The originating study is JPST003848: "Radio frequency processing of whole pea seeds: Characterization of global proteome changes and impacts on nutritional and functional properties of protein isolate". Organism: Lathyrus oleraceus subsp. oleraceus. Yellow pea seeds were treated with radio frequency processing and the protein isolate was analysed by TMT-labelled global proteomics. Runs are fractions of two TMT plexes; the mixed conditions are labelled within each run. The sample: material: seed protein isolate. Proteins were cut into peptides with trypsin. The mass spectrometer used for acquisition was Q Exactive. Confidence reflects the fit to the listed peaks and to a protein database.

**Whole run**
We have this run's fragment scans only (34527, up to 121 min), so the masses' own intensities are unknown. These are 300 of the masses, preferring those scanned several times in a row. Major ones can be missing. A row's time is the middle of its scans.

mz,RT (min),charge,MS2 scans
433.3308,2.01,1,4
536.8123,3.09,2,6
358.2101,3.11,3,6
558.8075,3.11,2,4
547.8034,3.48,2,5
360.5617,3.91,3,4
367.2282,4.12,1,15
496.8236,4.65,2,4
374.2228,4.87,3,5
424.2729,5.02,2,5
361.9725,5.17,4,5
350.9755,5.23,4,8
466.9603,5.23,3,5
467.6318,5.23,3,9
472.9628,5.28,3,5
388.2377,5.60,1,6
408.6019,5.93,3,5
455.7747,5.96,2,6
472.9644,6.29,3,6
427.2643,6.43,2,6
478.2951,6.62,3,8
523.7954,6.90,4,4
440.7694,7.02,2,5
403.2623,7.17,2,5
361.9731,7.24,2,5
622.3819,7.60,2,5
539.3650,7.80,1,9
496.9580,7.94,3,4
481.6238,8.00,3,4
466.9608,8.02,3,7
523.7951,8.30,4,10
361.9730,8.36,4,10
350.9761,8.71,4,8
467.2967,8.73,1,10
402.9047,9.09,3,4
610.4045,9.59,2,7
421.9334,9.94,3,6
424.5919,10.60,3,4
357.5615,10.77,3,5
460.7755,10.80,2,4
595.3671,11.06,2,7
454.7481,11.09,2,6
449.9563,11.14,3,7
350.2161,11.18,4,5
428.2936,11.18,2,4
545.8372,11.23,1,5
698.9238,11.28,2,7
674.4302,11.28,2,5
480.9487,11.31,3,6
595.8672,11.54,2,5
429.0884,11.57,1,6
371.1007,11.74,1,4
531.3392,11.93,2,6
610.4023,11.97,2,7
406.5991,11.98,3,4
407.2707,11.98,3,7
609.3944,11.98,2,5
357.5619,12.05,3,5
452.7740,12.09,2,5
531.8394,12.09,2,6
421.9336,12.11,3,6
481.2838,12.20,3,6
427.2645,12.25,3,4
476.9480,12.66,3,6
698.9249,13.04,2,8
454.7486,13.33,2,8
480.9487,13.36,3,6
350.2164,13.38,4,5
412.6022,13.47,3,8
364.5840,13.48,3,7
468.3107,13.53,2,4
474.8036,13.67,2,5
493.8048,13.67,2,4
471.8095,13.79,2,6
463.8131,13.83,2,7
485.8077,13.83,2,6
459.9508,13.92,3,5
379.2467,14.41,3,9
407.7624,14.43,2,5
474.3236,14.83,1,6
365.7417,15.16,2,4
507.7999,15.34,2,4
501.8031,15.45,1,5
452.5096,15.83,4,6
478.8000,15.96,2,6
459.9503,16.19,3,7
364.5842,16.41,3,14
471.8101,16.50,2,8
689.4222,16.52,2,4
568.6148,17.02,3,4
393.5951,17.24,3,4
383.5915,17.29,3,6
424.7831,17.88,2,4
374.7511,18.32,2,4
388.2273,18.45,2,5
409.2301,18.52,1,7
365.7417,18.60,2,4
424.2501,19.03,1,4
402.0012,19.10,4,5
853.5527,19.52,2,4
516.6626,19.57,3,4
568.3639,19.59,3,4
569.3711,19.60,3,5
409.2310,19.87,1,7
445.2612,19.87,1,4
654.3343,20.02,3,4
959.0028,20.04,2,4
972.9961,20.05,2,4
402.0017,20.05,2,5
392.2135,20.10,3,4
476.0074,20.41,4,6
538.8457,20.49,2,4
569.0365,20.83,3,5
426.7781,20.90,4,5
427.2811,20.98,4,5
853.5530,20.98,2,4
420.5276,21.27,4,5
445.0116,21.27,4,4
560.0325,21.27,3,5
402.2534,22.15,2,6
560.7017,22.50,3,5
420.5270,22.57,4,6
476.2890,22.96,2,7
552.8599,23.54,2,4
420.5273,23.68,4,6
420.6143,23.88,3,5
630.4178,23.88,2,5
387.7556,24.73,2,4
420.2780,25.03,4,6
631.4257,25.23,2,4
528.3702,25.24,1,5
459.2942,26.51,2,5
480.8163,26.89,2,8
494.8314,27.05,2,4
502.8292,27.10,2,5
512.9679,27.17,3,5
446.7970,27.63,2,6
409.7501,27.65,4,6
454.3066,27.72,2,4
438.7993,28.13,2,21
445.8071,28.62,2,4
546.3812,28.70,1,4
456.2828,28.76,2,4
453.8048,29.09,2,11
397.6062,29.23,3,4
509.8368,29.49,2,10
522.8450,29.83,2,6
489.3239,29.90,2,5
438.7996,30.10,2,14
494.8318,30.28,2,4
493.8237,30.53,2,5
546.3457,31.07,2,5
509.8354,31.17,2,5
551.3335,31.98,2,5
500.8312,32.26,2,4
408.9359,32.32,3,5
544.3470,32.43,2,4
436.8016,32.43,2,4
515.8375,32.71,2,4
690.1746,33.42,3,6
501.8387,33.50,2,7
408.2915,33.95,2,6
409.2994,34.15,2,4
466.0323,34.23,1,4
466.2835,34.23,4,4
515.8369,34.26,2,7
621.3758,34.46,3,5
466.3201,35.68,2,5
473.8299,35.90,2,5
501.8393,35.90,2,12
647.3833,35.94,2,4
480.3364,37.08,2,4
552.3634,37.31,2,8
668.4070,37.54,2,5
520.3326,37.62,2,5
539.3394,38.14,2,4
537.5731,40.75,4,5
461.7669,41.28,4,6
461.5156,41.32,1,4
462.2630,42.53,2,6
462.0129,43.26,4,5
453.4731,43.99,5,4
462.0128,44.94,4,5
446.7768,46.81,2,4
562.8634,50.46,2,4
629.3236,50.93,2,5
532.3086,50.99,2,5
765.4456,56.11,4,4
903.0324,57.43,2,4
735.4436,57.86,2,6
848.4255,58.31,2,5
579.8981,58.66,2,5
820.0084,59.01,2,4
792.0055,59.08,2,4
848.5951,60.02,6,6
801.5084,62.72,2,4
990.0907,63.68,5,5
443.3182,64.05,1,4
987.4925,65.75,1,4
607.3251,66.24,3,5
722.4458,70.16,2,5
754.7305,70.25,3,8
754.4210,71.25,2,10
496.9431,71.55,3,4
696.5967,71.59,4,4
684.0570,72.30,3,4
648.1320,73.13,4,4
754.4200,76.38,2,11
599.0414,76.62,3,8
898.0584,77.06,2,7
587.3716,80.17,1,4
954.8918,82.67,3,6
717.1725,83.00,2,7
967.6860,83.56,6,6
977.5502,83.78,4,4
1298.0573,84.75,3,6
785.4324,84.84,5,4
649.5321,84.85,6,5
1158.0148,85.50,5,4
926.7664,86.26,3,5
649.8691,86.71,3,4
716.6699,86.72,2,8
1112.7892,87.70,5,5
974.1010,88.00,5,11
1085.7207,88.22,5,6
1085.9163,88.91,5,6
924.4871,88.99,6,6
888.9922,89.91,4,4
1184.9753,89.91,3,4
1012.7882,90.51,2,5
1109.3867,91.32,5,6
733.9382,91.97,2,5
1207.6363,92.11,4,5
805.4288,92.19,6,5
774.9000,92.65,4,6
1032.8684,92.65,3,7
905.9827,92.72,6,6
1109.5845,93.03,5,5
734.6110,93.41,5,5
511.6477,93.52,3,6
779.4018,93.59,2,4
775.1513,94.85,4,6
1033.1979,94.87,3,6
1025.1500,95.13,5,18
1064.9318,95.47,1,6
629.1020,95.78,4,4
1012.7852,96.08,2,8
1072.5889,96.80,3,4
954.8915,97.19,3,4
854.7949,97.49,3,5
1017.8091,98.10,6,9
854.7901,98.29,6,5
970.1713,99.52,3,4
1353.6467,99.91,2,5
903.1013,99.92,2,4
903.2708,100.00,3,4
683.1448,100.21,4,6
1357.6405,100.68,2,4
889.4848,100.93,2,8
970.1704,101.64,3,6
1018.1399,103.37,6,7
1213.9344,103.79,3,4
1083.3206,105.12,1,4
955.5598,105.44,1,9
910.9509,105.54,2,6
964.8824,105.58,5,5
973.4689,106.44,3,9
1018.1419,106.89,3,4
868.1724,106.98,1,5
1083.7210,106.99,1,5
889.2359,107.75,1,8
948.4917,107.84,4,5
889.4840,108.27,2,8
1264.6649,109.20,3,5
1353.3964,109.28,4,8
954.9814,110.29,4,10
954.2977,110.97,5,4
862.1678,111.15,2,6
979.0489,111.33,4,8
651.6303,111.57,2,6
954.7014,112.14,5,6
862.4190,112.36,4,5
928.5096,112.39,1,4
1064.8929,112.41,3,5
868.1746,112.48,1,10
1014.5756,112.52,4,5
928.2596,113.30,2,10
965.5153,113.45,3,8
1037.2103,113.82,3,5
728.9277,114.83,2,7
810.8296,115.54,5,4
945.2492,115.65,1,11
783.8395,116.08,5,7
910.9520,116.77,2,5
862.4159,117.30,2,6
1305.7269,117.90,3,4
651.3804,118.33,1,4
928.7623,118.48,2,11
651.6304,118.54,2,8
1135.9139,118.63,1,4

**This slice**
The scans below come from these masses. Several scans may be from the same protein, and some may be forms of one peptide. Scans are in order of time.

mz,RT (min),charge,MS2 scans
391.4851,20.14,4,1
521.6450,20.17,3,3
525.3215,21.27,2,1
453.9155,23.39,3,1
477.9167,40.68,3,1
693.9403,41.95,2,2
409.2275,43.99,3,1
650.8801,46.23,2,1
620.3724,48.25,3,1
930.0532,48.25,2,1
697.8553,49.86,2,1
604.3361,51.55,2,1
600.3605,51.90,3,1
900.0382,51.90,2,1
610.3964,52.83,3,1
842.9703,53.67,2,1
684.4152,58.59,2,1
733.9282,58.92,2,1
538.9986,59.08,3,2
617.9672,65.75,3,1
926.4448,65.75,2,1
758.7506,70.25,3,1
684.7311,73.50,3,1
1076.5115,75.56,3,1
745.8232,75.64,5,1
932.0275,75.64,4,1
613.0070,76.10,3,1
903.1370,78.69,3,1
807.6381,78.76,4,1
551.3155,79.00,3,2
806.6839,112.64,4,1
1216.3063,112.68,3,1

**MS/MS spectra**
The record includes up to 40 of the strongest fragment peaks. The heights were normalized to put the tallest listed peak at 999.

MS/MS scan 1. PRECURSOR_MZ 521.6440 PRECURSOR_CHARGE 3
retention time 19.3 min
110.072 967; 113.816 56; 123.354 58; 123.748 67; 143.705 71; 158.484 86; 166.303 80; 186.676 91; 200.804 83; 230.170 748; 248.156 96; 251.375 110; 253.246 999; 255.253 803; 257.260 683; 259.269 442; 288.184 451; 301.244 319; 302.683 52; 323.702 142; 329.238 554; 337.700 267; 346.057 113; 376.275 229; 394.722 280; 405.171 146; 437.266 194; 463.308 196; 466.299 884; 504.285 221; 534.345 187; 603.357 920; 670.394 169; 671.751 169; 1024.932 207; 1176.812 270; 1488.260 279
Annotation:
immonium H: 110.072
whole tag: 230.170
a1: 301.244
b1: 329.238
b4++: 337.700
y1: 376.275
b5++: 394.722
y2: 463.308
b2: 466.299
y3: 534.345
b3: 603.357
Possible identities:
#1 (tmt)-VHHANIQASK(tmt) (prob. 0.99)

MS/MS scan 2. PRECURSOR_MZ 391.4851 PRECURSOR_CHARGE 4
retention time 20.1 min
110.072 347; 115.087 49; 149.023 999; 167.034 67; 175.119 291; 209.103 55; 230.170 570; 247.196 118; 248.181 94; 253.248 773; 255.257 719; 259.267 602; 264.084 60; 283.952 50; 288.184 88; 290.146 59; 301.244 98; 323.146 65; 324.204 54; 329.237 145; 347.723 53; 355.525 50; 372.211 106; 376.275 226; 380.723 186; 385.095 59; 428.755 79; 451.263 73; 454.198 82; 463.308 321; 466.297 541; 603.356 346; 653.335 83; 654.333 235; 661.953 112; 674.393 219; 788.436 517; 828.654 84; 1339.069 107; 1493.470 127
The same neutral mass as scan 1, at another charge. The peaks in common include that scan's b1, b2, b3, y1 and y2.
Annotation:
immonium H: 110.072
whole tag: 230.170
a1: 301.244
internal HAN: 323.146
b1: 329.237
y1: 376.275
b6++: 451.263
y2: 463.308
b2: 466.297
b3: 603.356
b4: 674.393
b5: 788.436
Possible identities:
#1 (tmt)-VHHANIQASK(tmt) (prob. 0.99)

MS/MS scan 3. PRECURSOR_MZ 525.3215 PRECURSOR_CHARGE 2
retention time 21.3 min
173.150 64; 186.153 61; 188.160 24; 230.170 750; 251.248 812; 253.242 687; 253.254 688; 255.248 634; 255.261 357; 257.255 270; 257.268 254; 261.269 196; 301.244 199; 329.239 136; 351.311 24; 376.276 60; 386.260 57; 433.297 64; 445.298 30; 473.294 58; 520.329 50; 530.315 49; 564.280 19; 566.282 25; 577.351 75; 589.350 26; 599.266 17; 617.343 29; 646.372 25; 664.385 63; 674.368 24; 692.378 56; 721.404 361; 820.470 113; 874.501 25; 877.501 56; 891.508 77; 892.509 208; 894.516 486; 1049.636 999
Annotation:
whole tag: 230.170
a1: 301.244
b1: 329.239
y1: 376.276
b2: 386.260
y2: 433.297
a3: 445.298
b3: 473.294
y3: 520.329
b4: 530.315
y4: 577.351
a5: 589.350
b5: 617.343
y5-H2O: 646.372
y5: 664.385
b6: 674.368
y6: 721.404
precursor: 1049.636
Possible identities:
#1 (tmt)-VGSGSGK(tmt) (prob. 0.99)

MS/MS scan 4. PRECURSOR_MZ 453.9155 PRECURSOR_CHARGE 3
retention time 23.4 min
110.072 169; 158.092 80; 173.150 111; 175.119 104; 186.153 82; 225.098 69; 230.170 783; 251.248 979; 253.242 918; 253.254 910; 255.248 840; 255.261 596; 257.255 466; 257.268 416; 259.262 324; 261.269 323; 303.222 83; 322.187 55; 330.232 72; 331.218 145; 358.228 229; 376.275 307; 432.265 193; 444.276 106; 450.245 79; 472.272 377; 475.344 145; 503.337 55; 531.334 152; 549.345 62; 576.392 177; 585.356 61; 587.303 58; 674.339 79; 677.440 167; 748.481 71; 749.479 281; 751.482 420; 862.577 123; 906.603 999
Annotation:
immonium H: 110.072
y1-NH3: 158.092
y1: 175.119
whole tag: 230.170
y2: 322.187
a1: 330.232
b1: 358.228
a2: 444.276
y3: 450.245
b2: 472.272
b3: 585.356
y4: 587.303
y5: 674.339
Possible identities:
#1 (tmt)-QNLTSHQFR (prob. 0.90)

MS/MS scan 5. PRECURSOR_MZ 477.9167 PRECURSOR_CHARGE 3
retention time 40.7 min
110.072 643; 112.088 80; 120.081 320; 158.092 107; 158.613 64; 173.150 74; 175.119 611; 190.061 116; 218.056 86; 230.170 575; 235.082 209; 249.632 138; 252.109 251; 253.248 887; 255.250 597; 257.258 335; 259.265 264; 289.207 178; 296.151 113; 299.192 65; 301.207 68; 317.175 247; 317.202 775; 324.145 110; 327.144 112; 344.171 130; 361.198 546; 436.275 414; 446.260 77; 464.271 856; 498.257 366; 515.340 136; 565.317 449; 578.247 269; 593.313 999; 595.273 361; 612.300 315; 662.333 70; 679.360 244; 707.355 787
Annotation:
immonium H: 110.072
immonium R-NH3: 112.088
immonium F: 120.081
y1-NH3: 158.092
y1: 175.119
whole tag: 230.170
y3++: 249.632
internal NH: 252.109
a1: 289.207
internal HW-CO: 296.151
b1: 317.202
internal HW: 324.145
y2-NH3: 344.171
y2: 361.198
a2: 436.275
b2-H2O: 446.260
b2: 464.271
y3: 498.257
a3: 565.317
b3: 593.313
y4-NH3: 595.273
y4: 612.300
a4: 679.360
b4: 707.355
Possible identities:
#1 (tmt)-SFENLNHWR (prob. 0.99)

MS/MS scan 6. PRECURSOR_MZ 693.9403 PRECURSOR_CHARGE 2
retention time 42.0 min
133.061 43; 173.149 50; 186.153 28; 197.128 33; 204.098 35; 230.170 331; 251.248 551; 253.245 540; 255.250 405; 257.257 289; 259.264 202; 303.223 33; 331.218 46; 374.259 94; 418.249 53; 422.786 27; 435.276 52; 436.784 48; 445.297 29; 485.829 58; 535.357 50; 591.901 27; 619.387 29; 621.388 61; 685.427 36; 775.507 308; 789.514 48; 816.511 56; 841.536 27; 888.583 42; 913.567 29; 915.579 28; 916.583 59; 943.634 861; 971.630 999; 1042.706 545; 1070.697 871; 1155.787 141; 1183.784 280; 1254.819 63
Annotation:
y1: 133.061
y2: 204.098
whole tag: 230.170
a1: 303.223
b1: 331.218
b2: 418.249
b4++: 436.784
precursor-NH3++: 685.427
b3: 775.507
a5: 943.634
b5: 971.630
a6: 1042.706
b6: 1070.697
a7: 1155.787
b7: 1183.784
b8: 1254.819
Possible identities:
#1 (tmt)-TSK(tmt)PVVIAN (prob. 0.99)

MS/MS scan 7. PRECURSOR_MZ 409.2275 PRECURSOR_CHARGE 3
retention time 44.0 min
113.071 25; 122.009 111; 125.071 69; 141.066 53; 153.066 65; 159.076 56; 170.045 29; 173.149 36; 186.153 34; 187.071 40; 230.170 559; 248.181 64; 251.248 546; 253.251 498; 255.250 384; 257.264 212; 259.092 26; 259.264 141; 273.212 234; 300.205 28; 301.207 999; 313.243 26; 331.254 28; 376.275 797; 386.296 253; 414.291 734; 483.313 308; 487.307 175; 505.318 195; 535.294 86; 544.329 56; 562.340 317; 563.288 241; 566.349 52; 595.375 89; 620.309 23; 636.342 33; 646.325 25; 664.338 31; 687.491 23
Annotation:
internal TG-H2O: 141.066
internal TG: 159.076
internal GE: 187.071
whole tag: 230.170
a1: 273.212
b1: 301.207
y1: 376.275
a2: 386.296
b2: 414.291
y2-H2O: 487.307
y2: 505.318
a3: 535.294
y3-H2O: 544.329
y3: 562.340
b3: 563.288
a4: 636.342
b4-H2O: 646.325
b4: 664.338
Possible identities:
#1 [+229.1629]-ALC[+45.9877]TGEK[+229.1629] (prob. 0.90)

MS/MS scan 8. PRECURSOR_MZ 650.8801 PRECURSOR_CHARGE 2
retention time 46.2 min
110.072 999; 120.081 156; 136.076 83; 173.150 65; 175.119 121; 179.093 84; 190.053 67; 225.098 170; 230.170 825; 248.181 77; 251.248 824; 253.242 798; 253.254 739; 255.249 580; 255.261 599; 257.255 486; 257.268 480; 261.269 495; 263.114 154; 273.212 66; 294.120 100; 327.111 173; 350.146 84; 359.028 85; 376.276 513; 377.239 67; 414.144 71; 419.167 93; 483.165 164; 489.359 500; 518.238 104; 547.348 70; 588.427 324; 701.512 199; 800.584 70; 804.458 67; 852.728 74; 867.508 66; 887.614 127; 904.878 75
Annotation:
immonium H: 110.072
b1: 190.053
whole tag: 230.170
b2-CH4SO: 263.114
b2: 327.111
b3-CH4SO: 350.146
y1: 376.276
b3: 414.144
b4-H2O: 483.165
y2: 489.359
y8-H2O++: 547.348
y3: 588.427
y4: 701.512
y5: 800.584
y6: 887.614
Possible identities:
#1 (ac)-M(ox)HSSVLVLK(tmt) (prob. 0.99)

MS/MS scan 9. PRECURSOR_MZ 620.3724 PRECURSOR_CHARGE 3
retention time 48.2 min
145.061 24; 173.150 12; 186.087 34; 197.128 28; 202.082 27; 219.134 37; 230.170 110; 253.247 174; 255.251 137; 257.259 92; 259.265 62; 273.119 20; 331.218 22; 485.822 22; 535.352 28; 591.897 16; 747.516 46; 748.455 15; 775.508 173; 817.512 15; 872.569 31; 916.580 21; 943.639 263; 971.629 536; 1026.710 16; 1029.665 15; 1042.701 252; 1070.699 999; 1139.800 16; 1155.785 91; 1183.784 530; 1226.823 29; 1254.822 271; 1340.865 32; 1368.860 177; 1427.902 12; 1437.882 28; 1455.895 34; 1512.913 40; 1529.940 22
Against scan 6, the neutral mass is about 472.23 Da heavier. The peaks in common include that scan's b1, b3, b5, b6, b7 and b8.
Annotation:
internal SG: 145.061
internal AN: 186.087
internal PV: 197.128
internal NS: 202.082
y2: 219.134
whole tag: 230.170
internal ANS: 273.119
b1: 331.218
a3: 747.516
b11-NH3++: 748.455
b3: 775.508
b4: 872.569
a5: 943.639
b5: 971.629
a6: 1042.701
b6: 1070.699
a7: 1155.785
b7: 1183.784
a8: 1226.823
b8: 1254.822
a9: 1340.865
b9: 1368.860
a10: 1427.902
b10-H2O: 1437.882
b10: 1455.895
b11: 1512.913
Possible identities:
#1 (tmt)-TSK(tmt)PVVIANSGQLS (prob. 0.99)

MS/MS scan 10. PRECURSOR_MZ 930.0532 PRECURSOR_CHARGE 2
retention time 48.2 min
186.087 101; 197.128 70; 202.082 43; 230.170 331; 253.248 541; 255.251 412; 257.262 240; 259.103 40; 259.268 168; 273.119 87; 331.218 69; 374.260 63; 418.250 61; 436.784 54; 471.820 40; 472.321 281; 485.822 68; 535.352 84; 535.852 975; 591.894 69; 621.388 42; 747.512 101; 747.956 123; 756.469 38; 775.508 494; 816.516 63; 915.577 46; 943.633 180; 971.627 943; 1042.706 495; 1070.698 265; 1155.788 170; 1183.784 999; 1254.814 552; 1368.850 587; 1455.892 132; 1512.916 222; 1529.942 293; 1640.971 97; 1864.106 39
Same neutral mass as scan 9, in a different charge state and at about the same time. Shared peaks include scan 9's b3, b5, b6, b7, b8, b9, b10 and b11.
Annotation:
internal AN: 186.087
internal PV: 197.128
internal NS: 202.082
whole tag: 230.170
internal NSG: 259.103
internal ANS: 273.119
b1: 331.218
b2: 418.250
a3: 747.512
b11-H2O++: 747.956
b3: 775.508
a5: 943.633
b5: 971.627
a6: 1042.706
b6: 1070.698
a7: 1155.788
b7: 1183.784
b8: 1254.814
b9: 1368.850
b10: 1455.892
b11: 1512.916
b12: 1640.971
Possible identities:
#1 (tmt)-TSK(tmt)PVVIANSGQLS (prob. 0.99)

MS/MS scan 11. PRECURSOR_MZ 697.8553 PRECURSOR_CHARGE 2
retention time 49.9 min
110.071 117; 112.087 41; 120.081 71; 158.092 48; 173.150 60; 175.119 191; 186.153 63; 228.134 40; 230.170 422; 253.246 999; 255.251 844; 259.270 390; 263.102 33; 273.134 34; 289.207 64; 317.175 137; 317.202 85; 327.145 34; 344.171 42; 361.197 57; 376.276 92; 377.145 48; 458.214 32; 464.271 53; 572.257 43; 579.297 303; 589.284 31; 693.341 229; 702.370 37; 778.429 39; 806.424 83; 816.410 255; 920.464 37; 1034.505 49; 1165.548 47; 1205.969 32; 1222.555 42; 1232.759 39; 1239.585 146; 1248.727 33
Annotation:
immonium R-NH3: 112.087
immonium F: 120.081
y1-NH3: 158.092
y1: 175.119
whole tag: 230.170
a1: 289.207
b1: 317.202
y2-NH3: 344.171
y2: 361.197
internal FDN: 377.145
y3-NH3: 458.214
b2: 464.271
y4-NH3: 572.257
b3: 579.297
y4: 589.284
b4: 693.341
y5: 702.370
a5: 778.429
b5: 806.424
y6: 816.410
b6: 920.464
b7: 1034.505
Possible identities:
#1 (tmt)-SFDNLNNWR (prob. 0.99)

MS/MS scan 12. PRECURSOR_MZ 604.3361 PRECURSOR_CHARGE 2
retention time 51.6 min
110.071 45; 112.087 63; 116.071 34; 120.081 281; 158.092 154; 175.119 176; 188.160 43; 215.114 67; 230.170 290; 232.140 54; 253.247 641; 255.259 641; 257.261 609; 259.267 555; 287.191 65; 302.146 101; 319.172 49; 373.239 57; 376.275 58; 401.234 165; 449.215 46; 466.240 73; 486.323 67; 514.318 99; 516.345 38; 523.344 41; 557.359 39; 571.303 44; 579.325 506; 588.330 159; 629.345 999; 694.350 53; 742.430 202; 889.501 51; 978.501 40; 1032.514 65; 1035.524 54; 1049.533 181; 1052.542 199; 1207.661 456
Annotation:
immonium R-NH3: 112.087
immonium F: 120.081
y1-NH3: 158.092
y1: 175.119
y2-NH3: 215.114
whole tag: 230.170
y2: 232.140
b1: 287.191
y3-NH3: 302.146
y3: 319.172
a2: 373.239
b2: 401.234
y4-NH3: 449.215
y4: 466.240
a3: 486.323
b3: 514.318
y5: 579.325
b4: 629.345
y6: 694.350
b5: 742.430
b6: 889.501
precursor: 1207.661
Possible identities:
#1 (tmt)-GNLDIFSGR (prob. 0.99)

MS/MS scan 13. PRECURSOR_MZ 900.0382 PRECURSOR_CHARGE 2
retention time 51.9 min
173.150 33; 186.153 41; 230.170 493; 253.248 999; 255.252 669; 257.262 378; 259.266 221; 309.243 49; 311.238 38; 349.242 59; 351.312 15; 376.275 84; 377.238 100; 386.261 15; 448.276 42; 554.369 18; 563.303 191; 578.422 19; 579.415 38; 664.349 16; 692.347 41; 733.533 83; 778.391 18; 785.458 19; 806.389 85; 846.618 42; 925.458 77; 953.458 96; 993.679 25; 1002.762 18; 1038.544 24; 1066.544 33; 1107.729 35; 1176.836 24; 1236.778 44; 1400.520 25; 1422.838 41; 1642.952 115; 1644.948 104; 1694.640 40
Annotation:
whole tag: 230.170
a1: 349.242
y1: 376.275
b1: 377.238
b2: 448.276
y5++: 554.369
b3: 563.303
a4: 664.349
b4: 692.347
y2: 733.533
a5: 778.391
b5: 806.389
y3: 846.618
a6: 925.458
b6: 953.458
y4: 993.679
a7: 1038.544
b7: 1066.544
y5: 1107.729
y6: 1236.778
y8: 1422.838
Possible identities:
#1 (tmt)-FADENFIK(tmt)K(tmt) (prob. 0.99)

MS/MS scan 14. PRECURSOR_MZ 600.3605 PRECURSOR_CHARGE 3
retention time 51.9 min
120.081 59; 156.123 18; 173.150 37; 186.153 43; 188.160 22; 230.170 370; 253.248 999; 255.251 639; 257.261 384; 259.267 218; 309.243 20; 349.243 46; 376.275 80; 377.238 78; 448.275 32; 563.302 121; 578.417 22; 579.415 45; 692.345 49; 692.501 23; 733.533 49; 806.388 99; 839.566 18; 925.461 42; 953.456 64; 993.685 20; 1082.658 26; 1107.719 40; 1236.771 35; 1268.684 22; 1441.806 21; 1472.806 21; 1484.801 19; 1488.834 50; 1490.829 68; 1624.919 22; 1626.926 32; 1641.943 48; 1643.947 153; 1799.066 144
The same neutral mass as scan 13, in a different charge state and at about the same time. Recurring here: that scan's b4, b5, b6, y1, y2, y4, y5 and y6.
Annotation:
immonium F: 120.081
whole tag: 230.170
a1: 349.243
y1: 376.275
b1: 377.238
b2: 448.275
b3: 563.302
b4: 692.345
y2: 733.533
b5: 806.388
a6: 925.461
b6: 953.456
y4: 993.685
y5: 1107.719
y6: 1236.771
precursor: 1799.066
Possible identities:
#1 (tmt)-FADENFIK(tmt)K(tmt) (prob. 0.98)

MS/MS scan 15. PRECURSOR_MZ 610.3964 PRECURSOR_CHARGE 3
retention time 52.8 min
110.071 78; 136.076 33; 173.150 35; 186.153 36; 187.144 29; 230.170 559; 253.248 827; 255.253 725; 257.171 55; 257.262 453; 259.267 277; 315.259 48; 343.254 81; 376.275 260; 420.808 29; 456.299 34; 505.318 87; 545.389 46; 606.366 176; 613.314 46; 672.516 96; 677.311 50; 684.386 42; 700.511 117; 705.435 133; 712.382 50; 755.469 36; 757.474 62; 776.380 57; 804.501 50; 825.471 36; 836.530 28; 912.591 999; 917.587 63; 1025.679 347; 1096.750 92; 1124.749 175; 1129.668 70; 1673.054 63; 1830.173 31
Annotation:
whole tag: 230.170
a1: 315.259
b1: 343.254
y1: 376.275
y2: 505.318
y3: 606.366
a2: 672.516
b2: 700.511
y4: 705.435
y5: 804.501
b4: 912.591
y6: 917.587
b5: 1025.679
a6: 1096.750
b6: 1124.749
y8: 1129.668
Possible identities:
#1 (tmt)-LK(tmt)PDLVVTEK(tmt) (prob. 0.99)

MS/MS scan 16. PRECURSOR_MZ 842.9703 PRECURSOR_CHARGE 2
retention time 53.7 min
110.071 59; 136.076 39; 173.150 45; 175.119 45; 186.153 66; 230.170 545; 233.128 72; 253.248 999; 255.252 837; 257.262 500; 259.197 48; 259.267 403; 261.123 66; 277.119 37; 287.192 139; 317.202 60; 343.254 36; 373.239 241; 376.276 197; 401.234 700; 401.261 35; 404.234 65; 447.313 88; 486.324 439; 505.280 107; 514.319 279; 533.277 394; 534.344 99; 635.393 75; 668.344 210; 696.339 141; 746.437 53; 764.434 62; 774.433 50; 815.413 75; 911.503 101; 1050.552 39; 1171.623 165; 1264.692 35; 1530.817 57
Annotation:
immonium Y: 136.076
whole tag: 230.170
a1: 259.197
b1: 287.192
a2: 373.239
y1: 376.276
b2: 401.234
y2: 447.313
a3: 486.324
b3: 514.319
y3: 534.344
y4: 635.393
a5: 746.437
y5: 764.434
b5: 774.433
y6: 911.503
b7: 1050.552
y8: 1171.623
Possible identities:
#1 (tmt)-GNIPYFETSAK(tmt) (prob. 0.99)

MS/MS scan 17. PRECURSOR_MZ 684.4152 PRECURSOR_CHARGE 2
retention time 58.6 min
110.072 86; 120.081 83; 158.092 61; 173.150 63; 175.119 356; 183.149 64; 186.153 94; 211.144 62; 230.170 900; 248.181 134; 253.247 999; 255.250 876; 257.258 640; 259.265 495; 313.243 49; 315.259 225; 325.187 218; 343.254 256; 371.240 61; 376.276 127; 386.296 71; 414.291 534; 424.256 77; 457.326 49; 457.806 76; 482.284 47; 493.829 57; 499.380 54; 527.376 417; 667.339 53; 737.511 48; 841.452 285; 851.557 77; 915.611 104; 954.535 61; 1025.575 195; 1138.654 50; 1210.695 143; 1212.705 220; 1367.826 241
Annotation:
y1-NH3: 158.092
y1: 175.119
whole tag: 230.170
a1: 315.259
internal PIN: 325.187
b1: 343.254
a2: 386.296
b2: 414.291
internal PINV: 424.256
a3: 499.380
b3: 527.376
internal PINVQD: 667.339
b5: 737.511
y7: 841.452
b6: 851.557
y8: 954.535
y9: 1025.575
precursor: 1367.826
Possible identities:
#1 (tmt)-IAIPINVQDR (prob. 0.99)

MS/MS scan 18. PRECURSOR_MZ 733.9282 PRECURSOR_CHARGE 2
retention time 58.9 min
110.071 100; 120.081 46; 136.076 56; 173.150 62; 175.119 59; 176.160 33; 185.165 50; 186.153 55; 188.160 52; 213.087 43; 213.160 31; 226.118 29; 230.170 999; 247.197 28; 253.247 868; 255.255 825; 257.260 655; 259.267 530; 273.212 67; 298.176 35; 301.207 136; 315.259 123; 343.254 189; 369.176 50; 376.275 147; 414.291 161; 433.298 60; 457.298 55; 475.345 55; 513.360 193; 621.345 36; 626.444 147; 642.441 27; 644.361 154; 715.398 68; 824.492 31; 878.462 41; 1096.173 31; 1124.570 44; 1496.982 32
Annotation:
immonium Y: 136.076
whole tag: 230.170
a1: 315.259
b1: 343.254
y1: 376.275
y2: 475.345
b3: 644.361
b4: 715.398
b5: 878.462
Possible identities:
#1 (tmt)-IWDAYNVK(tmt) (prob. 0.90)

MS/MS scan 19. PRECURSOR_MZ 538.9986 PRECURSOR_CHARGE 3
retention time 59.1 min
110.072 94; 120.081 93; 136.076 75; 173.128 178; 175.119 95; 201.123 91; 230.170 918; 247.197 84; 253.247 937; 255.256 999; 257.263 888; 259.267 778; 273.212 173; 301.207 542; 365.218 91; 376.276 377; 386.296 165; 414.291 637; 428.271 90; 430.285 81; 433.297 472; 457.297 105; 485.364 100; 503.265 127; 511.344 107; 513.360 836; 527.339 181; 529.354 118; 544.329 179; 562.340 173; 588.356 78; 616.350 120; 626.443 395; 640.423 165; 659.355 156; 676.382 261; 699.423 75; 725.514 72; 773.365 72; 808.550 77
Annotation:
whole tag: 230.170
a1: 273.212
b1: 301.207
y1: 376.276
a2: 386.296
b2: 414.291
y2: 433.297
a3: 485.364
b3: 513.360
y3-H2O: 544.329
y3: 562.340
b4: 626.443
y5-NH3: 659.355
y5: 676.382
b5: 725.514
Possible identities:
#1 (tmt)-ALVIVVDGGT(fo)GK(tmt) (prob. 0.90)

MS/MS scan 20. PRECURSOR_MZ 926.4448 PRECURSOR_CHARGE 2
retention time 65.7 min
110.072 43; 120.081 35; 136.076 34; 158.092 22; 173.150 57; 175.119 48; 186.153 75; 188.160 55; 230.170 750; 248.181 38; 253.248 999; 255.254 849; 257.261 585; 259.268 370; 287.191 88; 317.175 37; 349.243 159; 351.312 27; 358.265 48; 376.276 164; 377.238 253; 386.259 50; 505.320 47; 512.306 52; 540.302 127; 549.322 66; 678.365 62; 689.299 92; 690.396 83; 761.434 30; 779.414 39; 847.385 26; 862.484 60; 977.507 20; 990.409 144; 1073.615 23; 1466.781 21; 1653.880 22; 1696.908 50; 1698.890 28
Annotation:
immonium F: 120.081
immonium Y: 136.076
whole tag: 230.170
a1: 349.243
y1-H2O: 358.265
y1: 376.276
b1: 377.238
y2: 505.320
a2: 512.306
b2: 540.302
b3: 689.299
y4: 690.396
y5: 761.434
y6: 862.484
y7: 977.507
b5: 990.409
Possible identities:
#1 [+229.1629]-FYC[+45.9877]WDTAGQEK[+229.1629] (prob. 0.90)
Likely also present: (tmt)-GVYETPGGTILFAAAR (2+, m/z 926.51): y1 175.119, b2 386.259, b3 549.322, b4 678.365, b5 779.414, y11 1073.615

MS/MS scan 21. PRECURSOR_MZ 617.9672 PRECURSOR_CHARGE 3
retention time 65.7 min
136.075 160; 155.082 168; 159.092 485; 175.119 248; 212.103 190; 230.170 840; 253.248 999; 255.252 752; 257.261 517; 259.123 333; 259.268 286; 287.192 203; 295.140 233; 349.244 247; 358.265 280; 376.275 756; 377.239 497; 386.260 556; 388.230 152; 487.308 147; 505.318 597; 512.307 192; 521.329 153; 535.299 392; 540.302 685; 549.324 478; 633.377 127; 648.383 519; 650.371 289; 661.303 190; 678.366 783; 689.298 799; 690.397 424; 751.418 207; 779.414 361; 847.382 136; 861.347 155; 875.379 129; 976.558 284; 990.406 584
The same neutral mass as scan 20, in a different charge state and at about the same time. The peaks in common include that scan's b1, b2, b3, b5, y1, y2 and y4.
Annotation:
immonium Y: 136.075
immonium W: 159.092
whole tag: 230.170
a1: 349.244
y1-H2O: 358.265
y1: 376.275
b1: 377.239
y2-H2O: 487.308
y2: 505.318
a2: 512.307
b2: 540.302
y3: 633.377
a3: 661.303
b3: 689.298
y4: 690.397
a4: 847.382
b4: 875.379
b5: 990.406
Possible identities:
#1 [+229.1629]-FYC[+45.9877]WDTAGQEK[+229.1629] (prob. 0.90)
Likely also present: (tmt)-GVYETPGGTILFAAAR (3+, m/z 618.01): y1 175.119, b2 386.260, y4 388.230, y5 535.299, b3 549.324, y6 648.383, b4 678.366, b5 779.414, y10 976.558

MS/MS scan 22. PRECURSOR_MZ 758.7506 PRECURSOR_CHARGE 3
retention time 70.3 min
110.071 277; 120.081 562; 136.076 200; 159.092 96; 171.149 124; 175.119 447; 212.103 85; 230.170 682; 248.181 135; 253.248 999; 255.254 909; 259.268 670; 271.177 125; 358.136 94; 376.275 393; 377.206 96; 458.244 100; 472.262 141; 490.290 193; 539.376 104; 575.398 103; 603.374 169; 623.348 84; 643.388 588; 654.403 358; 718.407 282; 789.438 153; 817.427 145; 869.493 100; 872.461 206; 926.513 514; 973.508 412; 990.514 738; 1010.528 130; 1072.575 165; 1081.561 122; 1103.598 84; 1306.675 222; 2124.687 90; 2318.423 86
Annotation:
y1: 175.119
whole tag: 230.170
y2-NH3: 271.177
internal DGNA: 358.136
b1: 377.206
b2: 490.290
b3-CH4SO: 539.376
b3: 603.374
y6: 643.388
b4-CH4SO: 654.403
b4: 718.407
b5: 789.438
b7-CH4SO: 869.493
y8: 872.461
b8-CH4SO: 926.513
y9: 973.508
b8: 990.514
y10: 1072.575
b9: 1103.598
Possible identities:
#1 (tmt)-M(ox)LLDASGGIVVTNDGNAILR (prob. 0.99)

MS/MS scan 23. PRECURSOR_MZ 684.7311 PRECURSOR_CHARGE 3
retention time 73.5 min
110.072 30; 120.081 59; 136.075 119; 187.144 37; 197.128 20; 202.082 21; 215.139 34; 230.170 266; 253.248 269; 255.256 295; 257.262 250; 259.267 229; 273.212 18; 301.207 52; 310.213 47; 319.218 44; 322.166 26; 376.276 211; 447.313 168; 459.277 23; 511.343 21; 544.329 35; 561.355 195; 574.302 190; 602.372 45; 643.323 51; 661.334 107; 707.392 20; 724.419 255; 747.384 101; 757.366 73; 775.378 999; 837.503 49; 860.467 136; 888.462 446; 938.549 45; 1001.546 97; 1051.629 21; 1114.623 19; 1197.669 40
Annotation:
immonium Y: 136.075
internal LT-CO: 187.144
internal LT-H2O: 197.128
internal SN: 202.082
internal LT: 215.139
whole tag: 230.170
a1: 273.212
b1: 301.207
y1: 376.276
y2: 447.313
b3: 459.277
y3-NH3: 544.329
y3: 561.355
b4: 574.302
b5-H2O: 643.323
b5: 661.334
y4-NH3: 707.392
y4: 724.419
a6: 747.384
b6-H2O: 757.366
b6: 775.378
y5: 837.503
a7: 860.467
b7: 888.462
y6: 938.549
b8: 1001.546
y7: 1051.629
b9: 1114.623
b10-H2O: 1197.669
Possible identities:
#1 (tmt)-AGTDSNIILTLYNAK(tmt) (prob. 0.99)

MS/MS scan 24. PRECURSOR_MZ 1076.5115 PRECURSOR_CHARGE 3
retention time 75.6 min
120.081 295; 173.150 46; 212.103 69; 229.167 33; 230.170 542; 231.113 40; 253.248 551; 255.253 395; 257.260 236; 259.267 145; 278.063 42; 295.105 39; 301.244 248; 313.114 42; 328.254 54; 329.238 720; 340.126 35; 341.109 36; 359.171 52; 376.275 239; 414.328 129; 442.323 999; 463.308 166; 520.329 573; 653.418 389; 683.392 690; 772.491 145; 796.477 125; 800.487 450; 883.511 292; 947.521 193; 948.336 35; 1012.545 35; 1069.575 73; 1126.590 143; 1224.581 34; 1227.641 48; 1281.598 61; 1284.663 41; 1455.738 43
Annotation:
immonium F: 120.081
internal PN: 212.103
whole tag: 230.170
internal C[+45.9877]Q: 278.063
a1: 301.244
b1: 329.238
internal PNF: 359.171
y1: 376.275
a2: 414.328
b2: 442.323
y2: 463.308
y3: 520.329
b4: 653.418
y4: 683.392
a5: 772.491
y5: 796.477
b5: 800.487
y6: 883.511
b6: 947.521
y7: 1012.545
y8: 1069.575
y9: 1126.590
b8: 1224.581
y10: 1227.641
b9: 1281.598
y11: 1284.663
y13: 1455.738
Possible identities:
#1 [+229.1629]-VIPNFM[+15.9949]C[+45.9877]QGGDFTAGNGTGGESIYGSK[+229.1629] (prob. 0.90)

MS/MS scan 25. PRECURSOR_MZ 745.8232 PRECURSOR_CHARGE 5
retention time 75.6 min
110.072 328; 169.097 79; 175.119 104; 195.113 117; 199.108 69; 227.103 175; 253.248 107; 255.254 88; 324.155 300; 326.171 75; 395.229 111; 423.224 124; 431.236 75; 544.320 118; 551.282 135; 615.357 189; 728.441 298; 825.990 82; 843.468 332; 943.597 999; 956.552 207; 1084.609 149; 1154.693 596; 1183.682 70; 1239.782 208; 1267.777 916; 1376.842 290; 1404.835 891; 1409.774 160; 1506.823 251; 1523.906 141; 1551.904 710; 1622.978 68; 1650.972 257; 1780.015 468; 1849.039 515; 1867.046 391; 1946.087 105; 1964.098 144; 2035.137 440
Annotation:
immonium H: 110.072
internal PA: 169.097
y1: 175.119
internal PP: 195.113
internal PE-CO: 199.108
internal PE: 227.103
internal PPE: 324.155
internal PEV: 326.171
internal PPEV: 423.224
y3: 431.236
y4: 544.320
internal PPEVQ: 551.282
y5: 615.357
y6: 728.441
b11++: 825.990
y7: 843.468
b5: 943.597
y8: 956.552
y9: 1084.609
b7: 1154.693
y10: 1183.682
a8: 1239.782
b8: 1267.777
a9: 1376.842
b9: 1404.835
y12: 1409.774
y13: 1506.823
a10: 1523.906
b10: 1551.904
a11: 1622.978
b11: 1650.972
b12: 1780.015
b13-H2O: 1849.039
b13: 1867.046
b14: 1964.098
b15: 2035.137
Possible identities:
#1 (tmt)-K(tmt)LAGDPNLHFVESPALAPPEVQIDIALQQR (prob. 0.50)
#2 (tmt)-K(tmt)LAGDPNLHFVESPALAPPEVQIDLALQQR (prob. 0.50)
Mass alone cannot separate the I and L versions.

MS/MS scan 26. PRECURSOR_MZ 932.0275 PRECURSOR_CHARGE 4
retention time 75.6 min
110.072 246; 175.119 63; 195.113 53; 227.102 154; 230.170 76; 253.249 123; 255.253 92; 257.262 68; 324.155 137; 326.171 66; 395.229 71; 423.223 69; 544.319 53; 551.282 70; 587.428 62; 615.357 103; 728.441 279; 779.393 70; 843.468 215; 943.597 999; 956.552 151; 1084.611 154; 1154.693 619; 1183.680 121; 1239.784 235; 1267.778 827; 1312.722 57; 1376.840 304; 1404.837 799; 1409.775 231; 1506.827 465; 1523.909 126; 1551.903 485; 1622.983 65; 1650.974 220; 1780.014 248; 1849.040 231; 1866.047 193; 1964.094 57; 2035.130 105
Annotation:
immonium H: 110.072
y1: 175.119
internal PP: 195.113
internal PE: 227.102
whole tag: 230.170
internal PPE: 324.155
internal PEV: 326.171
internal PPEV: 423.223
y4: 544.319
internal PPEVQ: 551.282
b1: 587.428
y5: 615.357
y6: 728.441
y7: 843.468
b5: 943.597
y8: 956.552
y9: 1084.611
b7: 1154.693
y10: 1183.680
a8: 1239.784
b8: 1267.778
y11: 1312.722
a9: 1376.840
b9: 1404.837
y12: 1409.775
y13: 1506.827
a10: 1523.909
b10: 1551.903
a11: 1622.983
b11: 1650.974
b12: 1780.014
b13-H2O: 1849.040
b14: 1964.094
b15: 2035.130
Possible identities:
#1 (tmt)-K(tmt)LAGDPNLHFVESPALAPPEVQIDIALQQR (prob. 0.50)
#2 (tmt)-K(tmt)LAGDPNLHFVESPALAPPEVQIDLALQQR (prob. 0.50)
Mass alone cannot separate the I and L versions.

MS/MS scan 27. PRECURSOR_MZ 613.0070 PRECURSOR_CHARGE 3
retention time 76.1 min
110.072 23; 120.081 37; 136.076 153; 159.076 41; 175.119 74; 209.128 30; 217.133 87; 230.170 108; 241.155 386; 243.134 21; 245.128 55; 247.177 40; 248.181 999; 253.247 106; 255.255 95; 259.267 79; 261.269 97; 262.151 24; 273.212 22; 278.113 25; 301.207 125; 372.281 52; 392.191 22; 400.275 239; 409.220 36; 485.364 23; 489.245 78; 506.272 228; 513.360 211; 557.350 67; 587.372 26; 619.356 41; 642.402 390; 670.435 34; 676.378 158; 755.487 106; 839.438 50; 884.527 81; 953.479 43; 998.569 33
Annotation:
immonium F: 120.081
immonium Y: 136.076
y1: 175.119
whole tag: 230.170
internal IE: 243.134
y2-NH3: 245.128
y2: 262.151
a1: 273.212
internal NY: 278.113
b1: 301.207
a2: 372.281
y3-NH3: 392.191
b2: 400.275
y3: 409.220
a3: 485.364
y4-NH3: 489.245
y4: 506.272
b3: 513.360
y5: 619.356
b4: 642.402
y6: 676.378
b5: 755.487
y7: 839.438
b6: 884.527
y8: 953.479
b7: 998.569
Possible identities:
#1 (tmt)-AVIELENYGLPFSR (prob. 0.99)

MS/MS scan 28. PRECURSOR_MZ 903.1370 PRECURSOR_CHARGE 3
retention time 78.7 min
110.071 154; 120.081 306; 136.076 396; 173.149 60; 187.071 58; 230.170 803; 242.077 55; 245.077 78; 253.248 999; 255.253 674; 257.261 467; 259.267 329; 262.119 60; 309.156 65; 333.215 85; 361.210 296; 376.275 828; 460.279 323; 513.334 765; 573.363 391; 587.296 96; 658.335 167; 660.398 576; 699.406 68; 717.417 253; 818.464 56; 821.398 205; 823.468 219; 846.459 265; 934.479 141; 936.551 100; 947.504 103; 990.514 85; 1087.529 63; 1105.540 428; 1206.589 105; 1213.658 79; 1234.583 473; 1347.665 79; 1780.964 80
Annotation:
immonium H: 110.071
immonium F: 120.081
immonium Y: 136.076
internal GE: 187.071
whole tag: 230.170
internal DE: 245.077
internal FGG: 262.119
a1: 333.215
b1: 361.210
y1: 376.275
b2: 460.279
y2: 513.334
b3: 573.363
b4: 660.398
b5-H2O: 699.406
b5: 717.417
a6: 818.464
y4: 823.468
b6: 846.459
y5: 936.551
b8: 990.514
b9-H2O: 1087.529
b9: 1105.540
a10: 1206.589
y8: 1213.658
b10: 1234.583
b11: 1347.665
Possible identities:
#1 (tmt)-MVLSGEGSDEIFGGYLYFHK(tmt) (prob. 0.99)

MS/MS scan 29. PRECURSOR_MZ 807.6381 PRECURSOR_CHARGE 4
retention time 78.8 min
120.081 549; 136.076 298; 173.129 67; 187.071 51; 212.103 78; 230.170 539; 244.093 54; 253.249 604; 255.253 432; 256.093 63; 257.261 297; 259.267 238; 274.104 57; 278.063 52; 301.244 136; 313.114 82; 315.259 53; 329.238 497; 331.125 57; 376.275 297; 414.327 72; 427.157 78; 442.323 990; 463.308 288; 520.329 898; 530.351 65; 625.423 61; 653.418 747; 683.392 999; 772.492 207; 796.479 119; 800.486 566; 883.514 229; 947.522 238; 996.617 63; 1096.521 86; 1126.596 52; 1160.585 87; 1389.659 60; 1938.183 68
Same neutral mass as scan 24, in a different charge state, but 3 min later. Shared peaks include that scan's b6, y1, y2, y3, y4, y5, y6 and y9.
Annotation:
immonium F: 120.081
immonium Y: 136.076
internal GE: 187.071
internal PN: 212.103
whole tag: 230.170
internal GGE: 244.093
internal GES-H2O: 256.093
internal GES: 274.104
internal C[+45.9877]Q: 278.063
a1: 301.244
b1: 329.238
internal GGES: 331.125
y1: 376.275
a2: 414.327
b2: 442.323
y2: 463.308
y3: 520.329
a4: 625.423
b4: 653.418
y4: 683.392
a5: 772.492
y5: 796.479
b5: 800.486
y6: 883.514
b6: 947.522
b7: 1096.521
y9: 1126.596
b8-CH4SO: 1160.585
Possible identities:
#1 [+229.1629]-VIPNFM[+15.9949]C[+45.9877]QGGDFTAGNGTGGESIYGSK[+229.1629] (prob. 0.90)

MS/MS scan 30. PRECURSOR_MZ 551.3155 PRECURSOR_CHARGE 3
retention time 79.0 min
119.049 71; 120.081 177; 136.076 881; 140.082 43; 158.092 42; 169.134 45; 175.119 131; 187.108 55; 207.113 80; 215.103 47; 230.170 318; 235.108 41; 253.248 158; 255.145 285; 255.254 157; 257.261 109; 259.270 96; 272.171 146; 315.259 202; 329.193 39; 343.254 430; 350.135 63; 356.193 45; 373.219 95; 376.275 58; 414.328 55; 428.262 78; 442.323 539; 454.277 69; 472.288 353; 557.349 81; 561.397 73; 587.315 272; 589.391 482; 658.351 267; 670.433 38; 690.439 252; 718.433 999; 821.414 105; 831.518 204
Annotation:
immonium F: 120.081
immonium Y: 136.076
y1-NH3: 158.092
y1: 175.119
internal DV-CO: 187.108
internal YA-CO: 207.113
internal DV: 215.103
whole tag: 230.170
internal YA: 235.108
y2-NH3: 255.145
y2: 272.171
a1: 315.259
b1: 343.254
internal YAD: 350.135
y3-NH3: 356.193
y3: 373.219
a2: 414.328
b2: 442.323
y4-H2O: 454.277
y4: 472.288
a3: 561.397
y5: 587.315
b3: 589.391
y6: 658.351
a4: 690.439
b4: 718.433
y7: 821.414
b5: 831.518
Possible identities:
#1 (tmt)-IVFELYADVTPR (prob. 0.99)

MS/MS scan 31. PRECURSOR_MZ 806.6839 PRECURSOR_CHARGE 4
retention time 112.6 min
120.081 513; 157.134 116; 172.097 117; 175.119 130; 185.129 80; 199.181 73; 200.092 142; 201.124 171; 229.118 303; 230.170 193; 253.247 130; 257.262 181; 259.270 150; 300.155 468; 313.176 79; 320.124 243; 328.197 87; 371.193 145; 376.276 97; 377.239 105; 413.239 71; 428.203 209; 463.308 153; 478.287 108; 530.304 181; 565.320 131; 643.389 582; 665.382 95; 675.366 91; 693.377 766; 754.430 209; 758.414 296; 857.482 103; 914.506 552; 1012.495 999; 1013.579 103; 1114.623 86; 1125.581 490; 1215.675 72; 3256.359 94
Annotation:
immonium F: 120.081
internal IA-CO: 157.134
y1: 175.119
internal IA: 185.129
internal TV: 201.124
internal DL: 229.118
whole tag: 230.170
internal IAD: 300.155
internal FGD: 320.124
y3-NH3: 328.197
internal ADLA: 371.193
b1: 377.239
internal DLIA: 413.239
b2: 478.287
y5: 530.304
b3: 565.320
y6: 643.389
a4: 665.382
b4-H2O: 675.366
b4: 693.377
y7: 758.414
y8: 857.482
y9: 914.506
b7: 1012.495
y10: 1013.579
y11: 1114.623
b8: 1125.581
y12: 1215.675
Possible identities:
#1 (tmt)-FTSQFGDLIADLAIDATTTVGVDIGQGLR (prob. 0.99)

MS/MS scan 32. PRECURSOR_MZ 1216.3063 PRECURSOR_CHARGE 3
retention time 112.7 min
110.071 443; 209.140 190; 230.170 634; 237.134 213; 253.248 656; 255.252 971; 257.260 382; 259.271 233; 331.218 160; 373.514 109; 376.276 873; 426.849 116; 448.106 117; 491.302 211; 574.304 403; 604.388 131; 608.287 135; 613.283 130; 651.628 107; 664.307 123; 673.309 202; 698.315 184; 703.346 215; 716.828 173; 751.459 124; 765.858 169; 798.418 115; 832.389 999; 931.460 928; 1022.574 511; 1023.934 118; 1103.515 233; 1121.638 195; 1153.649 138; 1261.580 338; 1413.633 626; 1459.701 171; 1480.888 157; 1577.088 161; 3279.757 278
Annotation:
immonium H: 110.071
internal HV-CO: 209.140
whole tag: 230.170
internal HV: 237.134
b1: 331.218
y1: 376.276
y2: 491.302
b3: 574.304
y3: 604.388
b4: 703.346
y4: 751.459
b5: 832.389
b6: 931.460
y7: 1022.574
b8: 1103.515
y8: 1121.638
b10: 1261.580
Possible identities:
#1 (tmt)-TQDEEVGDGTTSVIILAGEMLHVAEAFIDK(tmt) (prob. 0.90)

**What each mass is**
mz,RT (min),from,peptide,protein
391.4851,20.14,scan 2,(tmt)-VHHANIQASK(tmt),T-complex protein 1 subunit gamma (A0A9D5BJI1)
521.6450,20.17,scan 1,(tmt)-VHHANIQASK(tmt),T-complex protein 1 subunit gamma (A0A9D5BJI1)
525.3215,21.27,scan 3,(tmt)-VGSGSGK(tmt),Peptidyl-prolyl cis-trans isomerase (A0A9D4VQB0)
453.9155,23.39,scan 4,(tmt)-QNLTSHQFR,Asparagine synthetase [glutamine-hydrolyzing] (A0A9D5ACB3)
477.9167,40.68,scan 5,(tmt)-SFENLNHWR,a variant or close relative of Ras-related protein Rab7 (P31022)
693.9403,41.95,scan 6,(tmt)-TSK(tmt)PVVIAN,Peptidyl-prolyl cis-trans isomerase (A0A9D4VQB0)
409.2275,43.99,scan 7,[+229.1629]-ALC[+45.9877]TGEK[+229.1629],Peptidyl-prolyl cis-trans isomerase (A0A9D4VQB0)
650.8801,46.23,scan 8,(ac)-M(ox)HSSVLVLK(tmt),T-complex protein 1 subunit gamma (A0A9D5BJI1)
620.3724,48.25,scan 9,(tmt)-TSK(tmt)PVVIANSGQLS,Peptidyl-prolyl cis-trans isomerase (A0A9D4VQB0)
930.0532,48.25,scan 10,(tmt)-TSK(tmt)PVVIANSGQLS,Peptidyl-prolyl cis-trans isomerase (A0A9D4VQB0)
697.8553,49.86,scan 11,(tmt)-SFDNLNNWR,Ras-related protein Rab7 (P31022)
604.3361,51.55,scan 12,(tmt)-GNLDIFSGR,PLAT domain-containing protein 2 (A0A9D4WQN5)
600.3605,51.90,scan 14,(tmt)-FADENFIK(tmt)K(tmt),Peptidyl-prolyl cis-trans isomerase (A0A9D4VQB0)
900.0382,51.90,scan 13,(tmt)-FADENFIK(tmt)K(tmt),Peptidyl-prolyl cis-trans isomerase (A0A9D4VQB0)
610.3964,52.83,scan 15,(tmt)-LK(tmt)PDLVVTEK(tmt),T-complex protein 1 subunit gamma (A0A9D5BJI1)
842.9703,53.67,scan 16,(tmt)-GNIPYFETSAK(tmt),Ras-related protein Rab7 (P31022)
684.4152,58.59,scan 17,(tmt)-IAIPINVQDR,T-complex protein 1 subunit gamma (A0A9D5BJI1)
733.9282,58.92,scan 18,(tmt)-IWDAYNVK(tmt),T-complex protein 1 subunit gamma (A0A9D5BJI1)
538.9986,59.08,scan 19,(tmt)-ALVIVVDGGT(fo)GK(tmt),a variant or close relative of GTP-binding nuclear protein (A0A9D4WLG9)
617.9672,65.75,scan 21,[+229.1629]-FYC[+45.9877]WDTAGQEK[+229.1629],GTP-binding nuclear protein (A0A9D4WLG9)
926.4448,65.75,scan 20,[+229.1629]-FYC[+45.9877]WDTAGQEK[+229.1629],GTP-binding nuclear protein (A0A9D4WLG9)
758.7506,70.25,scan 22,(tmt)-M(ox)LLDASGGIVVTNDGNAILR,T-complex protein 1 subunit gamma (A0A9D5BJI1)
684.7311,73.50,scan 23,(tmt)-AGTDSNIILTLYNAK(tmt),PLAT domain-containing protein 2 (A0A9D4WQN5)
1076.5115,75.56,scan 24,[+229.1629]-VIPNFM[+15.9949]C[+45.9877]QGGDFTAGNGTGGESIYGSK[+229.1629],Peptidyl-prolyl cis-trans isomerase (A0A9D4VQB0)
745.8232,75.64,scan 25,(tmt)-K(tmt)LAGDPNLHFVESPALAPPEVQIDIALQQR (I or L uncertain),GTP-binding nuclear protein (A0A9D4WLG9)
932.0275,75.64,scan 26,(tmt)-K(tmt)LAGDPNLHFVESPALAPPEVQIDIALQQR (I or L uncertain),GTP-binding nuclear protein (A0A9D4WLG9)
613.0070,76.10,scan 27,(tmt)-AVIELENYGLPFSR,"Succinate dehydrogenase [ubiquinone] flavoprotein subunit, mitochondrial (A0A9D4YG42)"
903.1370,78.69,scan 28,(tmt)-MVLSGEGSDEIFGGYLYFHK(tmt),Asparagine synthetase [glutamine-hydrolyzing] (A0A9D5ACB3)
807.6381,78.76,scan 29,[+229.1629]-VIPNFM[+15.9949]C[+45.9877]QGGDFTAGNGTGGESIYGSK[+229.1629],Peptidyl-prolyl cis-trans isomerase (A0A9D4VQB0)
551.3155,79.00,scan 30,(tmt)-IVFELYADVTPR,Peptidyl-prolyl cis-trans isomerase (A0A9D4VQB0)
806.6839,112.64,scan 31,(tmt)-FTSQFGDLIADLAIDATTTVGVDIGQGLR,T-complex protein 1 subunit gamma (A0A9D5BJI1)
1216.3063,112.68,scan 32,(tmt)-TQDEEVGDGTTSVIILAGEMLHVAEAFIDK(tmt),T-complex protein 1 subunit gamma (A0A9D5BJI1)

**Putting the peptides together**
- Scans 1, 2, 8, 15, 17, 18, 22, 31 and 32: 8 peptides of T-complex protein 1 subunit gamma (KIW84_013250, A0A9D5BJI1). These scans cover residues 1-9, 20-29, 47-66, 84-113, 138-147, 162-190, 285-294 and 495-502 of its 555 residues.
- Scans 3, 6, 7, 9, 10, 13, 14, 24, 29 and 30: 7 peptides of Peptidyl-prolyl cis-trans isomerase (KIW84_074055, A0A9D4VQB0). These scans cover residues 20-31, 38-44, 63-98 and 152-172 of its 172 residues.
- Scans 4 and 28: 2 peptides of Asparagine synthetase [glutamine-hydrolyzing] (KIW84_052709, A0A9D5ACB3). These scans cover residues 86-94 and 338-357 of its 570 residues.
- Scans 5, 11 and 16: 3 peptides of Ras-related protein Rab7 (P31022) or of its close relatives.
- Scans 12 and 23: 2 peptides of PLAT domain-containing protein 2 (KIW84_052685, A0A9D4WQN5). These scans cover residues 42-56 and 82-90 of its 193 residues.
- Scans 19, 20, 21, 25 and 26: 3 peptides of GTP-binding nuclear protein (KIW84_050992, A0A9D4WLG9) or of its close relatives.